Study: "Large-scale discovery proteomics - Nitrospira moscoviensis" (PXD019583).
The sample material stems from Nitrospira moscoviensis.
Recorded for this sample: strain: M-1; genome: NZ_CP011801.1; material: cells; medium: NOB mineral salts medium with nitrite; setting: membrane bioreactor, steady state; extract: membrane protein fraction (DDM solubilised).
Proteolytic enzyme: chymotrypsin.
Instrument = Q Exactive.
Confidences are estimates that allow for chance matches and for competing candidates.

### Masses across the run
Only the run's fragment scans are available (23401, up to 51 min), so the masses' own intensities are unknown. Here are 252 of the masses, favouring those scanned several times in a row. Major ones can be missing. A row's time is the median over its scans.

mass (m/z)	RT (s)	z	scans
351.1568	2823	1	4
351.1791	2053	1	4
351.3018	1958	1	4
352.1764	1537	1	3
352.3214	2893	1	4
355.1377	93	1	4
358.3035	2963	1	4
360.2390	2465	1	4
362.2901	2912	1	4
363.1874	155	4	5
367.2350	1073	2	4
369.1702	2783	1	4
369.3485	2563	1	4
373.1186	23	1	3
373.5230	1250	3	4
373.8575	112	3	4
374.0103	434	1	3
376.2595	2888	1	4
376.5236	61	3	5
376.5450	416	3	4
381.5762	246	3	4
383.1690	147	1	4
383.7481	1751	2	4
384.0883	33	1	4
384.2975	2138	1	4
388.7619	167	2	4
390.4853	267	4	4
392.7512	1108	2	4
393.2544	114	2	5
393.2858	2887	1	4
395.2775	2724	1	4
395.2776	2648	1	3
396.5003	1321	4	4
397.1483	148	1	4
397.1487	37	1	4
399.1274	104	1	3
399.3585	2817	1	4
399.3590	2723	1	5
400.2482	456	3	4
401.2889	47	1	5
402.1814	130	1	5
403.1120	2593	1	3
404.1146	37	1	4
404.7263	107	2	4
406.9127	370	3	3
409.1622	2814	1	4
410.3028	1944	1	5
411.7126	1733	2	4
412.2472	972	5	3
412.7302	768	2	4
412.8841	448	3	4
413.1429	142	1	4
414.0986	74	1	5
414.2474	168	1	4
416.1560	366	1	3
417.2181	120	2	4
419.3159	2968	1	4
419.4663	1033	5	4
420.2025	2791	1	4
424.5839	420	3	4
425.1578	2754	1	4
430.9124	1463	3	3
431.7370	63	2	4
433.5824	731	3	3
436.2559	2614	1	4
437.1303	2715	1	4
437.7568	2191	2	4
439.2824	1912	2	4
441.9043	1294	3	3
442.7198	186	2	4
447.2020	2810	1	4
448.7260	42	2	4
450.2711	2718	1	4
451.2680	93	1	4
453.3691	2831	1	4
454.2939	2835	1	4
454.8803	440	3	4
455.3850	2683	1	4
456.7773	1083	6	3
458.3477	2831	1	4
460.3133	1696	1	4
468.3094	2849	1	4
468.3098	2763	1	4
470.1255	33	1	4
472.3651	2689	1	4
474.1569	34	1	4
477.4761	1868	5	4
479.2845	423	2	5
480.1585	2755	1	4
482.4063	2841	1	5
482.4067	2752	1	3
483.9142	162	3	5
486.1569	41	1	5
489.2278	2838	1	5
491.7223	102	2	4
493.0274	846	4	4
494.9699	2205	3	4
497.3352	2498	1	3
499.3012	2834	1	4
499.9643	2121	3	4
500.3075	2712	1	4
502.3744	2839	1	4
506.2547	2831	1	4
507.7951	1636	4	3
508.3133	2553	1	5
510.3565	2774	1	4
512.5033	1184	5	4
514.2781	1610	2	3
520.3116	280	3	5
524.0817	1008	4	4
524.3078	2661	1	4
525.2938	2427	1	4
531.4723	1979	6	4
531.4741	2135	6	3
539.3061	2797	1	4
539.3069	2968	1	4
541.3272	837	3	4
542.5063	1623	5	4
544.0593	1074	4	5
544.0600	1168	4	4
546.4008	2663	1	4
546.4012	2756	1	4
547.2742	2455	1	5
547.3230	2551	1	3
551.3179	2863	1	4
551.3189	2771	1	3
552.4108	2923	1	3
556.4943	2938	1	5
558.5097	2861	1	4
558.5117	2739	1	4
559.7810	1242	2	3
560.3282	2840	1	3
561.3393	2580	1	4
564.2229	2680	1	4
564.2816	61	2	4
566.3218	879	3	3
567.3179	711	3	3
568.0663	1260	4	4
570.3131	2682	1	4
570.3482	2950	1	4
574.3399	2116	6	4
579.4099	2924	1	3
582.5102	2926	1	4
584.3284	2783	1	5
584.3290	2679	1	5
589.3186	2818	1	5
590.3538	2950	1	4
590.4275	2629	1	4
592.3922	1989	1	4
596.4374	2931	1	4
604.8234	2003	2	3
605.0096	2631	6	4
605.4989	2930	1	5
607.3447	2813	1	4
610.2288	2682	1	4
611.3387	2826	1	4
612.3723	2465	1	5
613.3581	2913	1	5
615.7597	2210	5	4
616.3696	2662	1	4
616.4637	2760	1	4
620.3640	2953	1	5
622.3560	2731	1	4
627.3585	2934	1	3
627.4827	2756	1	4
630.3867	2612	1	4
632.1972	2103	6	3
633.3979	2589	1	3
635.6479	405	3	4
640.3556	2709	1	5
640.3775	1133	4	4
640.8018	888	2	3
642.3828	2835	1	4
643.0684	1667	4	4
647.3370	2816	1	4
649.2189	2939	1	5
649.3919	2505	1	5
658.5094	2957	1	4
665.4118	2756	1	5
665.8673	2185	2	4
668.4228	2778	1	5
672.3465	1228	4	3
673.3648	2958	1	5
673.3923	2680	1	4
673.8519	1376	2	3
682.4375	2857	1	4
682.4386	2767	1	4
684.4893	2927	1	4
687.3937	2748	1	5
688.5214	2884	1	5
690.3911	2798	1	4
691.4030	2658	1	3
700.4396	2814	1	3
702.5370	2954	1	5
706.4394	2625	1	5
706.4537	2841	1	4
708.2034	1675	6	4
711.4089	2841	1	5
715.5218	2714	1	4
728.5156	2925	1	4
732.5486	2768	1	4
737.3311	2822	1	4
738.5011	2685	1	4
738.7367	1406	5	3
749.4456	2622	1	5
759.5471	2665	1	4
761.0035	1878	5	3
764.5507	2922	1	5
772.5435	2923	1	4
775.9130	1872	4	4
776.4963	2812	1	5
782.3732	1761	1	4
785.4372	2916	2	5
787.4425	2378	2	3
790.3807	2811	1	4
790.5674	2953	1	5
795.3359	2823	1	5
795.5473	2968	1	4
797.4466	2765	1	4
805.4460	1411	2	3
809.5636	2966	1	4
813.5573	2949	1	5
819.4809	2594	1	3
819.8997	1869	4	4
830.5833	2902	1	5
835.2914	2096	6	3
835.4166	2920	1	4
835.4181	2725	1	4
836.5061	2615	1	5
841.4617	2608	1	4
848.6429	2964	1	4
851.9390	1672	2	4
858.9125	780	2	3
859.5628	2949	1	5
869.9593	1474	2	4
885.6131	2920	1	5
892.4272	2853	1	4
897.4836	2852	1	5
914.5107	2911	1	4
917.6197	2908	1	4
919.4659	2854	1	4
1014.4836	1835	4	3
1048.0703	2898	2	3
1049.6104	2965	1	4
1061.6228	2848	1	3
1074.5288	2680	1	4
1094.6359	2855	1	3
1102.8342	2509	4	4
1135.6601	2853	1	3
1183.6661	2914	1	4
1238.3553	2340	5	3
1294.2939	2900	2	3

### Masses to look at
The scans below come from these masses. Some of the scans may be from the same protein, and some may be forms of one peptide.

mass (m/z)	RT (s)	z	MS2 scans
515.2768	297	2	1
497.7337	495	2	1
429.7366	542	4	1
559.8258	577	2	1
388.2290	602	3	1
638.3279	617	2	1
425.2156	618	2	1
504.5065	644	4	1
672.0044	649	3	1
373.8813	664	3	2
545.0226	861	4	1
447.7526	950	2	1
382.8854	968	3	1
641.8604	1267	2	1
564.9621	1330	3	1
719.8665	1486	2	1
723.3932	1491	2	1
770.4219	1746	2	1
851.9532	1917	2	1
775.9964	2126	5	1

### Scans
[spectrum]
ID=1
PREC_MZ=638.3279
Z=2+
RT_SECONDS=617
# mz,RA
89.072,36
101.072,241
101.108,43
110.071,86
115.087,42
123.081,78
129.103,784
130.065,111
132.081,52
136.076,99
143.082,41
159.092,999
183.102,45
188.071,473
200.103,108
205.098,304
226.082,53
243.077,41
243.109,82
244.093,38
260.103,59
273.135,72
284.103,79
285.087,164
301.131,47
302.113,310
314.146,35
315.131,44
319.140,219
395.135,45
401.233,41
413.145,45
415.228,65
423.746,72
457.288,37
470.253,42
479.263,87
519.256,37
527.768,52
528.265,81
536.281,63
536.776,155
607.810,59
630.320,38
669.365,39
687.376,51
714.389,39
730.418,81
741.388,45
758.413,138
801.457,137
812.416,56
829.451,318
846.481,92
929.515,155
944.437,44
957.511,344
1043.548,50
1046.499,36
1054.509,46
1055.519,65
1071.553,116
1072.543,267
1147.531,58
Matches:
1. KTARETAAQNW | confident
Protein: Tetratricopeptide repeat protein (NITMOv2_3816, A0A0K2GGZ1)
Assignments:
- 159.09: W immonium
- 957.51: b9
- 829.45: b8
- 302.11: y2-NH3
- 205.10: y1
- 101.07: Q immonium
- 319.14: y2
- 929.52: a9
- 758.41: b7
- 801.46: a8
- 1071.55: b10
- 200.10: internal AQ
- 479.26: b9++
- 243.11: internal QN
- 730.42: a7
- 415.23: b8++
- 536.28: b10++
- 812.42: b8-NH3
- 527.77: b10-NH3++
- 687.38: b6
- 301.13: y2-H2O
- 741.39: b7-NH3
- 101.11: a1
- 115.09: internal AA-CO
- 470.25: b9-H2O++
- 143.08: internal AA
- 669.37: b6-H2O
- 457.29: b4
- 1046.50: y9
- 314.15: internal AQN

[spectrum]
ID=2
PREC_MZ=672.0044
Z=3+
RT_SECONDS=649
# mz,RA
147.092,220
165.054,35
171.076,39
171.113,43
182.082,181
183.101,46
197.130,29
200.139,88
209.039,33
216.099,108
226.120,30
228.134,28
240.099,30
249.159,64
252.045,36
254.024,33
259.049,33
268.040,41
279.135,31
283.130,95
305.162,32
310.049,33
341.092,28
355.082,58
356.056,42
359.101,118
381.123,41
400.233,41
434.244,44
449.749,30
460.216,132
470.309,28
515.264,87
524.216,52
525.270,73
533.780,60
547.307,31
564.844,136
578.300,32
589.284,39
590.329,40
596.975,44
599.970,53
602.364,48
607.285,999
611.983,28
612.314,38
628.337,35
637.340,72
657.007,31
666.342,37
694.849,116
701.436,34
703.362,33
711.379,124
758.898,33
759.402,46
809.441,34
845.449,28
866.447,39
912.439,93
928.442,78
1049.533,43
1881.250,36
Matches:
1. SGVRPVDRYKDDKTNTY | confident
Protein: Lipoprotein (NITMOv2_3178, A0A0K2GG27)
Assignments:
- 182.08: y1
- 711.38: b7
- 694.85: b12++
- 283.13: y2
- 637.34: b11++
- 759.40: b13++ isotope
- 434.24: b8++
- 400.23: b4
- 866.45: b15++
- 628.34: b11-H2O++
- 758.90: b13++
- 226.12: b3-H2O

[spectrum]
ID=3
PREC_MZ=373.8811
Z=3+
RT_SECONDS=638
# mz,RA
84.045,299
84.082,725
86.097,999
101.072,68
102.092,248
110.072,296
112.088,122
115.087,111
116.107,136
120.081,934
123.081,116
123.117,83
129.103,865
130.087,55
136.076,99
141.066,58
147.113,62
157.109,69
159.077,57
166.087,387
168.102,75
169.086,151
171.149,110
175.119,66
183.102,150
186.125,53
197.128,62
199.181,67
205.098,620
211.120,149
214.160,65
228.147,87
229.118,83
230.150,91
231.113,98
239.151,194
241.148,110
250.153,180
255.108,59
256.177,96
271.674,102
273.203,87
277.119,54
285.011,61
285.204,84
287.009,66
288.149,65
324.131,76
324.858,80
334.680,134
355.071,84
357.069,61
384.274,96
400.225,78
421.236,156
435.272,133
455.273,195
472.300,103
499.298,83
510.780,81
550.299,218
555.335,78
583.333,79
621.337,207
Matches:
1. VRKN[Deamidated]ADRLF | confident
Protein: Lipoprotein (NITMOv2_3178, A0A0K2GG27)
Assignments:
- 86.10: L/I immonium
- 120.08: F immonium
- 84.08: K-NH3 immonium
- 166.09: y1
- 550.30: y4
- 621.34: y5
- 239.15: b2-NH3
- 250.15: b4++
- 421.24: b7++
- 435.27: y3
- 112.09: R-NH3 immonium
- 241.15: b4-H2O++
- 384.27: b3
- 256.18: b2
- 499.30: b4
- 510.78: y8++

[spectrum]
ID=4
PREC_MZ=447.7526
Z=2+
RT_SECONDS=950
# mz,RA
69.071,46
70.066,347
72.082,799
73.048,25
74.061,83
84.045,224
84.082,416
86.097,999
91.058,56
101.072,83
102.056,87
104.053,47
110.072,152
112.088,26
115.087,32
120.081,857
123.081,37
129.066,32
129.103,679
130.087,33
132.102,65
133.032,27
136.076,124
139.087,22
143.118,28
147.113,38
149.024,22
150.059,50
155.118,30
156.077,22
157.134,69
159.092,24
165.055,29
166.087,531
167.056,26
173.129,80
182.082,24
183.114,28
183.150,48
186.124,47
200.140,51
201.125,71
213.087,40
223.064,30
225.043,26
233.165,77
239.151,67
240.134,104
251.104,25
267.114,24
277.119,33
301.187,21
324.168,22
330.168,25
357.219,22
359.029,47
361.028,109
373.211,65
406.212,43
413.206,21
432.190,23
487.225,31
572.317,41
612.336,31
Matches: none found

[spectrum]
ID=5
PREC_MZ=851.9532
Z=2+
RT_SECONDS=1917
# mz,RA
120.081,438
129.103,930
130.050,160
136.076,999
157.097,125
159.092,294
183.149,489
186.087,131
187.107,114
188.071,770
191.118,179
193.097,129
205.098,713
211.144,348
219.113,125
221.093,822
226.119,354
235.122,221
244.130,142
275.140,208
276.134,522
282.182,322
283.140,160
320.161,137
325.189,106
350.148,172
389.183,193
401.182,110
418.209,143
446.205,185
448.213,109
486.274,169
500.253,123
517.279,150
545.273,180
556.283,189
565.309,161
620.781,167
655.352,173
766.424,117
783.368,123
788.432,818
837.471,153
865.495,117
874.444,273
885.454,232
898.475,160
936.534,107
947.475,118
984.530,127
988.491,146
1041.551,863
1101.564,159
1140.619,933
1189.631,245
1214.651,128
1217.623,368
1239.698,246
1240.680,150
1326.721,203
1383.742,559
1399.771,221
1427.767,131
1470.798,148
Matches:
1. YGVGSVVGVRNEPLAW | confident
Protein: Lipoprotein (NITMOv2_3178, A0A0K2GG27)
Assignments:
- 136.08: Y immonium
- 1140.62: y10
- 129.10: internal GV-CO
- 1041.55: y9
- 221.09: b2
- 205.10: y1
- 1383.74: y13
- 276.13: y2
- 183.15: internal PL-CO
- 1217.62: b12
- 226.12: internal VGS-H2O
- 211.14: internal PL
- 282.18: internal PLA
- 159.09: W immonium
- 1239.70: y11
- 1189.63: a12
- 885.45: y7
- 1399.77: a14
- 1326.72: y12
- 446.21: b5-H2O
- 545.27: b6-H2O
- 655.35: y12-NH3++
- 486.27: y4
- 244.13: internal VGS
- 320.16: b3
- 1427.77: b14
- 193.10: a2
- 984.53: y8
- 157.10: internal GV
- 187.11: internal SV

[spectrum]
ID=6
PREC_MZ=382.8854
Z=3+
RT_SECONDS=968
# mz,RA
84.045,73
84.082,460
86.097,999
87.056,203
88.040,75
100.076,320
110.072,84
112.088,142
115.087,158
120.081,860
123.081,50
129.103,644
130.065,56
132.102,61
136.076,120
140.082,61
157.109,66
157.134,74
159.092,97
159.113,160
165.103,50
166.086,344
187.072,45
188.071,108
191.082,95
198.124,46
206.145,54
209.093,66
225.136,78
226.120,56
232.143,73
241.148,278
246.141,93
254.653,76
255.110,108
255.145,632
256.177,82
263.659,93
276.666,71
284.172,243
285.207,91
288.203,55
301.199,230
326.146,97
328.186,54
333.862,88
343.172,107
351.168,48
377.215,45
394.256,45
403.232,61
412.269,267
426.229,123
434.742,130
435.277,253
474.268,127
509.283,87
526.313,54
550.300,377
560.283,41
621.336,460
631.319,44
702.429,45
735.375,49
Compared with scan 3, this peptide measures about 27.01 Da heavier. Recurring here: that scan's y1, y3, y4 and y5. Shifted by that mass, divided by the ion's charge: scan 3's b4 to 526.31, b4++ to 263.66, b7++ to 434.74.
Matches:
1. [Formyl]-VRKNADRLF | probable
Protein: Lipoprotein (NITMOv2_3178, A0A0K2GG27)
Assignments:
- 86.10: L/I immonium
- 120.08: F immonium
- 255.15: b4-NH3++
- 621.34: y5
- 84.08: K-NH3 immonium
- 550.30: y4
- 166.09: y1
- 100.08: a1
- 412.27: b3
- 435.28: y3
- 284.17: b2
- 87.06: N immonium
- 112.09: R-NH3 immonium
- 434.74: b7++
- 426.23: b7-NH3++
- 343.17: internal ADR
- 263.66: b4++
- 509.28: b4-NH3
- 256.18: a2
- 254.65: b4-H2O++
- 88.04: D immonium
- 526.31: b4
- 735.38: y6
- 198.12: b3-NH3++
- 394.26: b3-H2O
- 187.07: internal AD

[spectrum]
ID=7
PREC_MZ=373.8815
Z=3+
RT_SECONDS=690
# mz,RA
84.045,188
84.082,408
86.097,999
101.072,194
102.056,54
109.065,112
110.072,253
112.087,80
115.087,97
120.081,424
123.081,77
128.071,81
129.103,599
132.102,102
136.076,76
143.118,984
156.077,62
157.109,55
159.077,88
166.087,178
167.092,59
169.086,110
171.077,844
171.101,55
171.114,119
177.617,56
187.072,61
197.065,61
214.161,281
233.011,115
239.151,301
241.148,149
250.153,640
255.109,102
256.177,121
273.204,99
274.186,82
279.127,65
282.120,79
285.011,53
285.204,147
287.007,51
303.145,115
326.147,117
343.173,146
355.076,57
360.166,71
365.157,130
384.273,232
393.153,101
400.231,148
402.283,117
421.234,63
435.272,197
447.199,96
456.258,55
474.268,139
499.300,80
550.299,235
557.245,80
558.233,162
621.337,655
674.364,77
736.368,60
Same precursor as scan 3. The peaks in common include that scan's b3, b4, b4++, b7++, y1, y3, y4 and y5.
Matches:
1. VRKN[Deamidated]ADRLF | confident
Protein: Lipoprotein (NITMOv2_3178, A0A0K2GG27)
Assignments:
- 86.10: L/I immonium
- 621.34: y5
- 250.15: b4++
- 120.08: F immonium
- 84.08: K-NH3 immonium
- 239.15: b2-NH3
- 550.30: y4
- 384.27: b3
- 435.27: y3
- 166.09: y1
- 241.15: b4-H2O++
- 400.23: internal RKN[Deamidated]
- 343.17: internal ADR
- 256.18: b2
- 112.09: R-NH3 immonium
- 499.30: b4
- 421.23: b7++
- 736.37: y6
- 456.26: internal ADRL

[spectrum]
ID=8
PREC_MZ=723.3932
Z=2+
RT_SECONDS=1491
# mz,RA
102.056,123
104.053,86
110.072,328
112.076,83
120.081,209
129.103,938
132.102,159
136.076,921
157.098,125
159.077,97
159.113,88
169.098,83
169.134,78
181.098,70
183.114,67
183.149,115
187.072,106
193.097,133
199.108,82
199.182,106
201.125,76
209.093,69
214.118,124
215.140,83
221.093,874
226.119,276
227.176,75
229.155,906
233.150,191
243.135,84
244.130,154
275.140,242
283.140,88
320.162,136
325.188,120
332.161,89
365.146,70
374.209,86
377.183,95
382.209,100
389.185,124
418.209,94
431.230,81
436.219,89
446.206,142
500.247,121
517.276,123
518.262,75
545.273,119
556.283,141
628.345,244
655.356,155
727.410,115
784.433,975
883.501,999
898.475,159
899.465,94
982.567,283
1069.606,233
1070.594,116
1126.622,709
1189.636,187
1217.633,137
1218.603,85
Against scan 5, this peptide measures about 257.12 Da lighter. Shared peaks include that scan's b2, b3 and b12. Moved by the same mass: that scan's y4 to 229.16 (y2 here), y7 to 628.35 (y5 here), y8 to 727.41 (y6 here), y9 to 784.43 (y7 here), y10 to 883.50 (y8 here).
Matches:
1. YGVGSVVGVRNEPL | confident
Protein: Lipoprotein (NITMOv2_3178, A0A0K2GG27)
Assignments:
- 883.50: y8
- 784.43: y7
- 129.10: internal GV-CO
- 136.08: Y immonium
- 229.16: y2
- 221.09: b2
- 1126.62: y11
- 982.57: y9
- 226.12: internal VGS-H2O
- 628.35: y5
- 1069.61: y10
- 1189.64: a12
- 132.10: y1
- 244.13: internal VGS
- 446.21: b5-H2O
- 1217.63: b12
- 320.16: b3
- 193.10: a2
- 157.10: internal GV
- 214.12: internal GVG
- 102.06: E immonium
- 545.27: b6-H2O
- 727.41: y6
- 377.18: b4

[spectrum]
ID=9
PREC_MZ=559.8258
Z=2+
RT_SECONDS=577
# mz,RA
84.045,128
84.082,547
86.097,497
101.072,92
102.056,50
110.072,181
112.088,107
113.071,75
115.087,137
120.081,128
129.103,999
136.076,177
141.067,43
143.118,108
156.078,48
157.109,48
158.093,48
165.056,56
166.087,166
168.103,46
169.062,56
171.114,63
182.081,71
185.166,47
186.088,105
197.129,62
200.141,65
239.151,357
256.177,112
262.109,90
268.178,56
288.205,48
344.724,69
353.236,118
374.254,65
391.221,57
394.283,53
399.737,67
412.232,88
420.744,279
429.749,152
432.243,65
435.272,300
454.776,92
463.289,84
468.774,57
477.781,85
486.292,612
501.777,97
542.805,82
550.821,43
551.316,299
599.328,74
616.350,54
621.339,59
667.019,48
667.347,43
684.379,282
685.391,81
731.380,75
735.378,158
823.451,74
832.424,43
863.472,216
Against scan 3, the neutral mass is about 0.98 Da lighter. Recurring here: that scan's b2, y1, y3 and y5. Shifted by that mass, divided by the ion's charge: that scan's b7++ to 420.74.
Matches:
1. VRKNADRLF | confident
Protein: Lipoprotein (NITMOv2_3178, A0A0K2GG27)
Assignments:
- 84.08: K-NH3 immonium
- 86.10: L/I immonium
- 239.15: b2-NH3
- 435.27: y3
- 551.32: prec-NH3++
- 684.38: b6
- 420.74: b7++
- 863.47: y7
- 166.09: y1
- 735.38: y6
- 120.08: F immonium
- 256.18: b2
- 112.09: R-NH3 immonium
- 501.78: y8-NH3++
- 412.23: b7-NH3++
- 823.45: b7-NH3
- 432.24: y7++
- 621.34: y5
- 468.77: b8-NH3++
- 550.82: prec-H2O++
- 667.35: b6-NH3

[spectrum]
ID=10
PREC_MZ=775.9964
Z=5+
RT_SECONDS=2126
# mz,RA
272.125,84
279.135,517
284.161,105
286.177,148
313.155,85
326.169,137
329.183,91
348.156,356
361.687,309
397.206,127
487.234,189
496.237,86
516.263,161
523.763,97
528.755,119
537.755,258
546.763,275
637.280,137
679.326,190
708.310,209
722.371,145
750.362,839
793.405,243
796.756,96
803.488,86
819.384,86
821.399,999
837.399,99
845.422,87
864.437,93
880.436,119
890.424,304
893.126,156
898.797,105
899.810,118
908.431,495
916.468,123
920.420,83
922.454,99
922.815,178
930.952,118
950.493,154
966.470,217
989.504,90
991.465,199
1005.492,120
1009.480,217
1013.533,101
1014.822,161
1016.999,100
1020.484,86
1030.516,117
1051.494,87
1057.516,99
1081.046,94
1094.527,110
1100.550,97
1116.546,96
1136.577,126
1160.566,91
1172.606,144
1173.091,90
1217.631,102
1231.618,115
Matches:
1. LMRDYAASTTAGDFTRNTEEQNVERAIKTVTTATL at M+1 | possible
Protein: Lipoprotein (NITMOv2_3178, A0A0K2GG27), if the peptide is right
Assignments:
- 821.40: b7
- 750.36: b6
- 908.43: b8
- 890.42: b8-H2O
- 546.76: b10-H2O++
- 793.41: a7
- 1009.48: b9
- 991.47: b9-H2O
- 679.33: b5
- 516.26: b4
- 286.18: y3-H2O
- 722.37: a6
- 880.44: a8
- 898.80: y24+++
- 1051.49: b19++
- 496.24: b9-H2O++

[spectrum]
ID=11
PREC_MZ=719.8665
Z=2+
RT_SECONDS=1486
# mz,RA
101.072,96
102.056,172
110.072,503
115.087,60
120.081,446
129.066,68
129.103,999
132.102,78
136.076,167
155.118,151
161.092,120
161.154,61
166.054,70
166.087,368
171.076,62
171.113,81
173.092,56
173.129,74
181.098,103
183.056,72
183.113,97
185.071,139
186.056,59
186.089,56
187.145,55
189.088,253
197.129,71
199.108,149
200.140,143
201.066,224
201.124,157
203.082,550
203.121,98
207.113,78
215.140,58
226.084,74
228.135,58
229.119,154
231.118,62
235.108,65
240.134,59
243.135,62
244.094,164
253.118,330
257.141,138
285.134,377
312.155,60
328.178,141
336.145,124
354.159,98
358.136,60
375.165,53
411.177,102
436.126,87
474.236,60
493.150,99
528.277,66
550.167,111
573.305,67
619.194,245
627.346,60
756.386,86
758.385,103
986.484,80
Matches:
1. VMKDVGQVEVTSF | probable
Protein: Phosphopantetheine adenylyltransferase (coaD, A0A0K2GC93)
Assignments:
- 120.08: F immonium
- 166.09: y1
- 253.12: y2
- 102.06: E immonium
- 758.39: b7
- 203.12: a2
- 101.07: Q immonium
- 986.48: b9
- 573.31: b5
- 235.11: y2-H2O
- 231.12: b2
- 474.24: b4

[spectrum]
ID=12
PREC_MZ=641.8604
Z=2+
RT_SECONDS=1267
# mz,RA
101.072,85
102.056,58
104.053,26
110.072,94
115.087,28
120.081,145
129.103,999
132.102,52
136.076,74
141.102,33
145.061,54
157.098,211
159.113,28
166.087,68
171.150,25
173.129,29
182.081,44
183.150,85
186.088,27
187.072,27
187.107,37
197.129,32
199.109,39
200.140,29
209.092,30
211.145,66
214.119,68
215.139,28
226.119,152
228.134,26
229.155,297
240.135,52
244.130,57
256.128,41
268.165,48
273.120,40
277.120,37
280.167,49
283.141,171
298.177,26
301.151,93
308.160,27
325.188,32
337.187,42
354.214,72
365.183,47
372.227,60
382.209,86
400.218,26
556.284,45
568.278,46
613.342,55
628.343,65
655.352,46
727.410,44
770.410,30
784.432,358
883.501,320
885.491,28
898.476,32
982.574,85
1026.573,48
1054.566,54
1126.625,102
Compared with scan 8, this peptide measures about 163.07 Da lighter. Recurring here: scan 8's y1, y2, y5, y6, y7, y8, y9 and y11. Moved by the same mass: scan 8's b3 to 157.10 (b2 here), b4 to 214.12 (b3 here), b12 to 1054.57 (b11 here).
Matches:
1. GVGSVVGVRNEPL | confident
Protein: Lipoprotein (NITMOv2_3178, A0A0K2GG27)
Assignments:
- 129.10: a2
- 784.43: y7
- 883.50: y8
- 229.16: y2
- 157.10: b2
- 283.14: b4-H2O
- 226.12: internal VGS-H2O
- 1126.63: y11
- 301.15: b4
- 382.21: b5-H2O
- 982.57: y9
- 214.12: b3
- 211.15: y2-H2O
- 628.34: y5
- 372.23: a5
- 102.06: E immonium
- 244.13: internal VGS
- 145.06: internal GS
- 1054.57: b11
- 132.10: y1
- 1026.57: a11
- 727.41: y6
- 187.11: internal SV
- 159.11: internal SV-CO
- 400.22: b5

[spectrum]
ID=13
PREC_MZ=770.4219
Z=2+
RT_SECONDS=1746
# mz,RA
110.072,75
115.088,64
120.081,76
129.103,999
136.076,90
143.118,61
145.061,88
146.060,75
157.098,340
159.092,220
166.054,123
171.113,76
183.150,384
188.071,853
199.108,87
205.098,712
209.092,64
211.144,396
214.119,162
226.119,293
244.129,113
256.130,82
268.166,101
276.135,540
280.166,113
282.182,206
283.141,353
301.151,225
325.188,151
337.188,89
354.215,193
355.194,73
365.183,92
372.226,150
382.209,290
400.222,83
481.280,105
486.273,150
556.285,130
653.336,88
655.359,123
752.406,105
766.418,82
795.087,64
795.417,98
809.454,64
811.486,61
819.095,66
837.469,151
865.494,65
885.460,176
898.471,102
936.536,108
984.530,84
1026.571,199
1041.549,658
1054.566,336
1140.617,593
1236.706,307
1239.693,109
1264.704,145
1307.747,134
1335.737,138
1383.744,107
Compared with scan 5, the neutral mass is about 163.06 Da lighter. The peaks in common include scan 5's y2, y4, y7, y8, y9, y10, y11 and y13. Moved by the same mass: that scan's b3 to 157.10 (b2 here), b12 to 1054.57 (b11 here), b14 to 1264.70 (b13 here).
Matches:
1. GVGSVVGVRNEPLAW | confident
Protein: Lipoprotein (NITMOv2_3178, A0A0K2GG27)
Assignments:
- 129.10: a2
- 205.10: y1
- 1041.55: y9
- 1140.62: y10
- 276.14: y2
- 211.14: internal PL
- 183.15: internal PL-CO
- 283.14: b4-H2O
- 157.10: b2
- 1054.57: b11
- 1236.71: a13
- 226.12: internal VGS-H2O
- 382.21: b5-H2O
- 301.15: b4
- 159.09: W immonium
- 282.18: internal PLA
- 1026.57: a11
- 885.46: y7
- 214.12: b3
- 486.27: y4
- 372.23: a5
- 1264.70: b13
- 1335.74: b14
- 1307.75: a14
- 244.13: internal VGS
- 1239.69: y11
- 1383.74: y13
- 481.28: b6-H2O
- 145.06: internal GS
- 984.53: y8
- 400.22: b5
- 811.49: b9

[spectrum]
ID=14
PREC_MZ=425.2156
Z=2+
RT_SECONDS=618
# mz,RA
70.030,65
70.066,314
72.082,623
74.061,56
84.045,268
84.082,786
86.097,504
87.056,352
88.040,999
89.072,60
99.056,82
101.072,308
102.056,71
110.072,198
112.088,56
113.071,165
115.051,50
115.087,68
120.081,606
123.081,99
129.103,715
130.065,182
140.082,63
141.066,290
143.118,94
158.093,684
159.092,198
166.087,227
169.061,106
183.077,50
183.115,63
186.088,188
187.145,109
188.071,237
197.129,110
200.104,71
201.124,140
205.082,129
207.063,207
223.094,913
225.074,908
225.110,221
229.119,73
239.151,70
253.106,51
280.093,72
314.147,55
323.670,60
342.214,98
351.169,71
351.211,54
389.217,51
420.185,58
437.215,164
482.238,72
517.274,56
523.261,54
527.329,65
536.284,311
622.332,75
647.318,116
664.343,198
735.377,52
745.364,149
Matches:
1. NAQVRDF | confident
Protein: Lipoprotein (NITMOv2_3178, A0A0K2GG27)
Assignments:
- 88.04: D immonium
- 158.09: a2
- 72.08: V immonium
- 120.08: F immonium
- 87.06: a1
- 536.28: y4
- 101.07: Q immonium
- 84.05: Q-NH3 immonium
- 166.09: y1
- 664.34: y5
- 186.09: b2
- 437.22: y3
- 647.32: y5-NH3
- 169.06: b2-NH3
- 323.67: y5-H2O++
- 420.19: y3-NH3
- 112.09: R-NH3 immonium
- 314.15: b3
- 735.38: y6

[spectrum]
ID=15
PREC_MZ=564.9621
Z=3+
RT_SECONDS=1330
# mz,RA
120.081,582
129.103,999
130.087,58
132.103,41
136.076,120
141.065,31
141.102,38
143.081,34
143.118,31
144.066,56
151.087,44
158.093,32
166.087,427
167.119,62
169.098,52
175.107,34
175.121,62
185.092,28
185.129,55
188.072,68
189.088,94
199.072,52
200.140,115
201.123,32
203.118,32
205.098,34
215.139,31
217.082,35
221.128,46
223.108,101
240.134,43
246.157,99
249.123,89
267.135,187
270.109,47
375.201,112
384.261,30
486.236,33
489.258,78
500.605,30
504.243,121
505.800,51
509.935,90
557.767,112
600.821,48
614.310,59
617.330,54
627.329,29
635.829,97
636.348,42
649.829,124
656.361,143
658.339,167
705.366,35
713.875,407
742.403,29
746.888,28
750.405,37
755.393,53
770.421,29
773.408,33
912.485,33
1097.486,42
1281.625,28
Matches:
1. DTAENRARAEIAKTF | probable
Protein: Lipoprotein (NITMOv2_3178, A0A0K2GG27)
Assignments:
- 120.08: F immonium
- 166.09: y1
- 713.88: b13++
- 267.14: y2
- 649.83: b12++
- 557.77: b10++
- 189.09: a2
- 249.12: y2-H2O
- 614.31: b11++
- 755.39: b14-H2O++
- 199.07: b2-H2O
- 270.11: b3-H2O
- 217.08: b2
- 705.37: b13-NH3++
- 1281.63: b12-NH3

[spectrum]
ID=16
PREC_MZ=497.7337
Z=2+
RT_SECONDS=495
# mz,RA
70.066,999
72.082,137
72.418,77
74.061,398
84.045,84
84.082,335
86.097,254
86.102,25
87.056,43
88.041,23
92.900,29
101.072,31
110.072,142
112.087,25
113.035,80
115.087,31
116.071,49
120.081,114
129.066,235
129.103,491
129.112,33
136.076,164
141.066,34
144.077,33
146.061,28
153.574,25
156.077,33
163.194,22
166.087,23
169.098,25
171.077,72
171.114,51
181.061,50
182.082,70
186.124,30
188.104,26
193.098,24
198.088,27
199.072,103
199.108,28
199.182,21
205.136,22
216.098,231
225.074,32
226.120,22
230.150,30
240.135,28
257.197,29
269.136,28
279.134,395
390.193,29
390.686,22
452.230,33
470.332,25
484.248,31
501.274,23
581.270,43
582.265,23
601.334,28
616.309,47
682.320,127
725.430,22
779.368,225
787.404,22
Matches:
1. TNPTERNY | probable
Protein: Tetratricopeptide repeat protein (NITMOv2_3816, A0A0K2GGZ1)
Assignments:
- 70.07: P immonium
- 74.06: a1
- 216.10: b2
- 779.37: y6
- 136.08: Y immonium
- 682.32: y5
- 199.07: b2-NH3
- 84.05: E-H2O immonium
- 182.08: y1
- 171.11: internal PT-CO
- 87.06: N immonium
- 581.27: y4
- 452.23: y3
- 390.19: y6++
- 199.11: internal PT
- 198.09: b2-H2O
- 188.10: a2
- 112.09: R-NH3 immonium

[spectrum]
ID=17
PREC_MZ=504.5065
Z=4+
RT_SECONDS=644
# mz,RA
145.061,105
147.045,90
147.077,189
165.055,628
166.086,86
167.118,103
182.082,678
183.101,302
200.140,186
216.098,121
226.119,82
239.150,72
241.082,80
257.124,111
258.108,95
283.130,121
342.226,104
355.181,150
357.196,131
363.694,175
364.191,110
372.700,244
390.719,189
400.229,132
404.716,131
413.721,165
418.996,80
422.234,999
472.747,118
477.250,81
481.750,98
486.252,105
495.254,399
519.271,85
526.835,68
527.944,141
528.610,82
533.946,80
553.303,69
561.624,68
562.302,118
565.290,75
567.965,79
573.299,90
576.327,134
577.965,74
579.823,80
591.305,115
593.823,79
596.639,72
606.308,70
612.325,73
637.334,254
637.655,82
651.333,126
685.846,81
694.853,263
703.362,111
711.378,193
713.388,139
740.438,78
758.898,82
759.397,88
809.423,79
Matches:
1. SGVRPVDRYKDDKTNTY at M+1 | confident
Protein: Lipoprotein (NITMOv2_3178, A0A0K2GG27)
Assignments:
- 182.08: y1
- 694.85: b12++
- 637.33: b11++
- 711.38: b7
- 400.23: b4
- 283.13: y2
- 145.06: b2
- 759.40: b13++ isotope
- 758.90: b13++
- 226.12: b3-H2O
- 685.85: b12-H2O++
- 579.82: b10++
- 809.42: b14++
- 577.97: b15+++

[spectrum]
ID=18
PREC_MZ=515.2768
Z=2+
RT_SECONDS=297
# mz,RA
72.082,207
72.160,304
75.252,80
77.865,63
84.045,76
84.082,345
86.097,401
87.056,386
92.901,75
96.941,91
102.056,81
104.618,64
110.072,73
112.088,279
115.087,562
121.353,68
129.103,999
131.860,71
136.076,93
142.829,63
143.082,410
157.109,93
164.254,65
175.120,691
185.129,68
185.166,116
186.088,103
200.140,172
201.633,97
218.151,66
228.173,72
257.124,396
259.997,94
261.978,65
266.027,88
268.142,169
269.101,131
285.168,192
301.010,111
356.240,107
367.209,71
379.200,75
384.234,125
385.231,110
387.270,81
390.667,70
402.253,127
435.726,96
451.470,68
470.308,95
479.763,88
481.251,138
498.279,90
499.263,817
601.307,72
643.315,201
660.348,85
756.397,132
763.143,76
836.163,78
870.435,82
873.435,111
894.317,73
Matches: no peptide assigned

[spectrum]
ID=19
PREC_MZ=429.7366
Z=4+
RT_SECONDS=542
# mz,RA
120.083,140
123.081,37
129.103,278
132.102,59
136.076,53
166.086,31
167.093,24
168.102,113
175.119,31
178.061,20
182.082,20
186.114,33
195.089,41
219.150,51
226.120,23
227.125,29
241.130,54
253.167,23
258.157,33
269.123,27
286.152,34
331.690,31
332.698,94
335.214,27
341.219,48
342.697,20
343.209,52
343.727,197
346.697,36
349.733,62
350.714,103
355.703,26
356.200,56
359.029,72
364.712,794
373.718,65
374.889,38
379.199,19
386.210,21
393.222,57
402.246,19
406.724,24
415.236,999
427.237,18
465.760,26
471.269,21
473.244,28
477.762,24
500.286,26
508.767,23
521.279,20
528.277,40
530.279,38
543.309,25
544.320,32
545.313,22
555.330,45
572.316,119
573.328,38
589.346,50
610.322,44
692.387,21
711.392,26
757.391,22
Matches:
1. ERLEKEEDKRLNR at M+1 | probable
Protein: Lipoprotein (NITMOv2_3178, A0A0K2GG27)
Assignments:
- 343.73: y5++
- 572.32: prec+++
- 528.28: b4
- 530.28: y8++
- 286.15: b2
- 258.16: a2
- 175.12: y1
- 335.21: y5-NH3++
- 269.12: b2-NH3
- 465.76: y7++
- 500.29: a4
- 521.28: y8-H2O++
- 402.25: y3

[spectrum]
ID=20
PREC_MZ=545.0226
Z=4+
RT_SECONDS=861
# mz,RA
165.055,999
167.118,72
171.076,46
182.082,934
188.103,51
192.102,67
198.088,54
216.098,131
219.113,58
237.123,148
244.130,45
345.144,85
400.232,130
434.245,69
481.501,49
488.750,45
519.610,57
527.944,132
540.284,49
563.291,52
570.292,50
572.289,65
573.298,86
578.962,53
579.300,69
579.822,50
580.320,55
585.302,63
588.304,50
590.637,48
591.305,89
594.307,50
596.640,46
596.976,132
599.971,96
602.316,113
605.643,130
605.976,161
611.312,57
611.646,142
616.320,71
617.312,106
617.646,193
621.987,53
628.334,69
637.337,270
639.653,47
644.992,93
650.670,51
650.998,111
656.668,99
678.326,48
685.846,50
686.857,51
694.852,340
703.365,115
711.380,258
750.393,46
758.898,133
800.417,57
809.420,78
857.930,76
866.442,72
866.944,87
Relative to scan 2, this peptide measures about 163.07 Da heavier. Recurring here: scan 2's b4, b7, b8++, b11++, b12++, b13++, b15++ and y1.
Matches:
1. SGVRPVDRYKDDKTNTYY | confident
Protein: Lipoprotein (NITMOv2_3178, A0A0K2GG27)
Assignments:
- 182.08: y1
- 694.85: b12++
- 637.34: b11++
- 711.38: b7
- 611.65: b16+++
- 758.90: b13++
- 400.23: b4
- 866.94: b15++ isotope
- 345.14: y2
- 809.42: b14++
- 857.93: b15-NH3++
- 866.44: b15++
- 434.25: b8++
- 628.33: b11-H2O++
- 800.42: b14-H2O++
- 580.32: b10++ isotope
- 563.29: internal DRYK
- 579.82: b10++
- 685.85: b12-H2O++
- 750.39: b13-NH3++
- 244.13: b3

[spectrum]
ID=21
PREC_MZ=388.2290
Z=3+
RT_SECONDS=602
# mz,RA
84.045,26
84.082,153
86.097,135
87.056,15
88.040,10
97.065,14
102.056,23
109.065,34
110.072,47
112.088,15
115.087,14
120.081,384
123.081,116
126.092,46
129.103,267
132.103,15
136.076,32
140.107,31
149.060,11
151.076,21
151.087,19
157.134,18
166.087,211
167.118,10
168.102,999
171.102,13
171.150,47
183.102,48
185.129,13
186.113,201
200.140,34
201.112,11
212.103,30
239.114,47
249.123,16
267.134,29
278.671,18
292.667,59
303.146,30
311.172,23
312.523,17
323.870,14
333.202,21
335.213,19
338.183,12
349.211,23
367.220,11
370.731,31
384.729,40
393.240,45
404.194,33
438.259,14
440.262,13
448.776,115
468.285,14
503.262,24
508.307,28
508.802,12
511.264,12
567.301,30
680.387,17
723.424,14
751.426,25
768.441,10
Compared with scan 15, the neutral mass is about 530.20 Da lighter. The peaks in common include scan 15's y1 and y2. Moved by the same mass, divided by the ion's charge: scan 15's b10++ to 292.67 (b5++ here), b11++ to 349.21 (b6++ here), b12++ to 384.73 (b7++ here), b13++ to 448.78 (b8++ here).
Matches:
1. RARAEIAKTF | confident
Protein: Lipoprotein (NITMOv2_3178, A0A0K2GG27)
Assignments:
- 120.08: F immonium
- 166.09: y1
- 84.08: K-NH3 immonium
- 86.10: L/I immonium
- 448.78: b8++
- 292.67: b5++
- 384.73: b7++
- 567.30: b5-NH3
- 267.13: y2
- 84.05: E-H2O immonium
- 751.43: b7-NH3
- 349.21: b6++
- 102.06: E immonium
- 680.39: b6-NH3
- 249.12: y2-H2O
- 112.09: R-NH3 immonium
- 438.26: b4-NH3
- 440.26: b8-NH3++
- 367.22: b3-NH3
- 768.44: b7

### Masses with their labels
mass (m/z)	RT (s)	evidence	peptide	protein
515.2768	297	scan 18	not assigned	-
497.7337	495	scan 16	TNPTERNY	Tetratricopeptide repeat protein (A0A0K2GGZ1)
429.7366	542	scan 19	ERLEKEEDKRLNR at M+1	Lipoprotein (A0A0K2GG27)
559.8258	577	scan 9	VRKNADRLF	Lipoprotein (A0A0K2GG27)
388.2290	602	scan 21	RARAEIAKTF	Lipoprotein (A0A0K2GG27)
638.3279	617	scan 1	KTARETAAQNW	Tetratricopeptide repeat protein (A0A0K2GGZ1)
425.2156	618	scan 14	NAQVRDF	Lipoprotein (A0A0K2GG27)
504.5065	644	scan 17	SGVRPVDRYKDDKTNTY at M+1	Lipoprotein (A0A0K2GG27)
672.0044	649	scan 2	SGVRPVDRYKDDKTNTY	Lipoprotein (A0A0K2GG27)
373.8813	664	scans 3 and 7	VRKN[Deamidated]ADRLF	Lipoprotein (A0A0K2GG27)
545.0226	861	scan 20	SGVRPVDRYKDDKTNTYY	Lipoprotein (A0A0K2GG27)
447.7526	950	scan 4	not assigned	-
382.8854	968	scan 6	[Formyl]-VRKNADRLF	Lipoprotein (A0A0K2GG27)
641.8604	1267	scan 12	GVGSVVGVRNEPL	Lipoprotein (A0A0K2GG27)
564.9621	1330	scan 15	DTAENRARAEIAKTF	Lipoprotein (A0A0K2GG27)
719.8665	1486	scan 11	VMKDVGQVEVTSF	coaD
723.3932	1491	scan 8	YGVGSVVGVRNEPL	Lipoprotein (A0A0K2GG27)
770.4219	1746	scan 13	GVGSVVGVRNEPLAW	Lipoprotein (A0A0K2GG27)
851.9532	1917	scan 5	YGVGSVVGVRNEPLAW	Lipoprotein (A0A0K2GG27)
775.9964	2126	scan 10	LMRDYAASTTAGDFTRNTEEQNVERAIKTVTTATL at M+1 (uncertain)	Lipoprotein (A0A0K2GG27), if the peptide is right

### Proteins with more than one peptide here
- Scans 1 and 16: 2 peptides of Tetratricopeptide repeat protein (NITMOv2_3816, A0A0K2GGZ1). These scans cover residues 91-101 and 129-136 of its 160 residues.
- Scans 2, 3, 5, 6, 7, 8, 9, 12, 13, 14, 15, 17, 19, 20 and 21: 11 peptides of Lipoprotein (NITMOv2_3178, A0A0K2GG27). These scans cover residues 50-80, 122-139 and 160-188 of its 188 residues. Scan 10 may belong here too.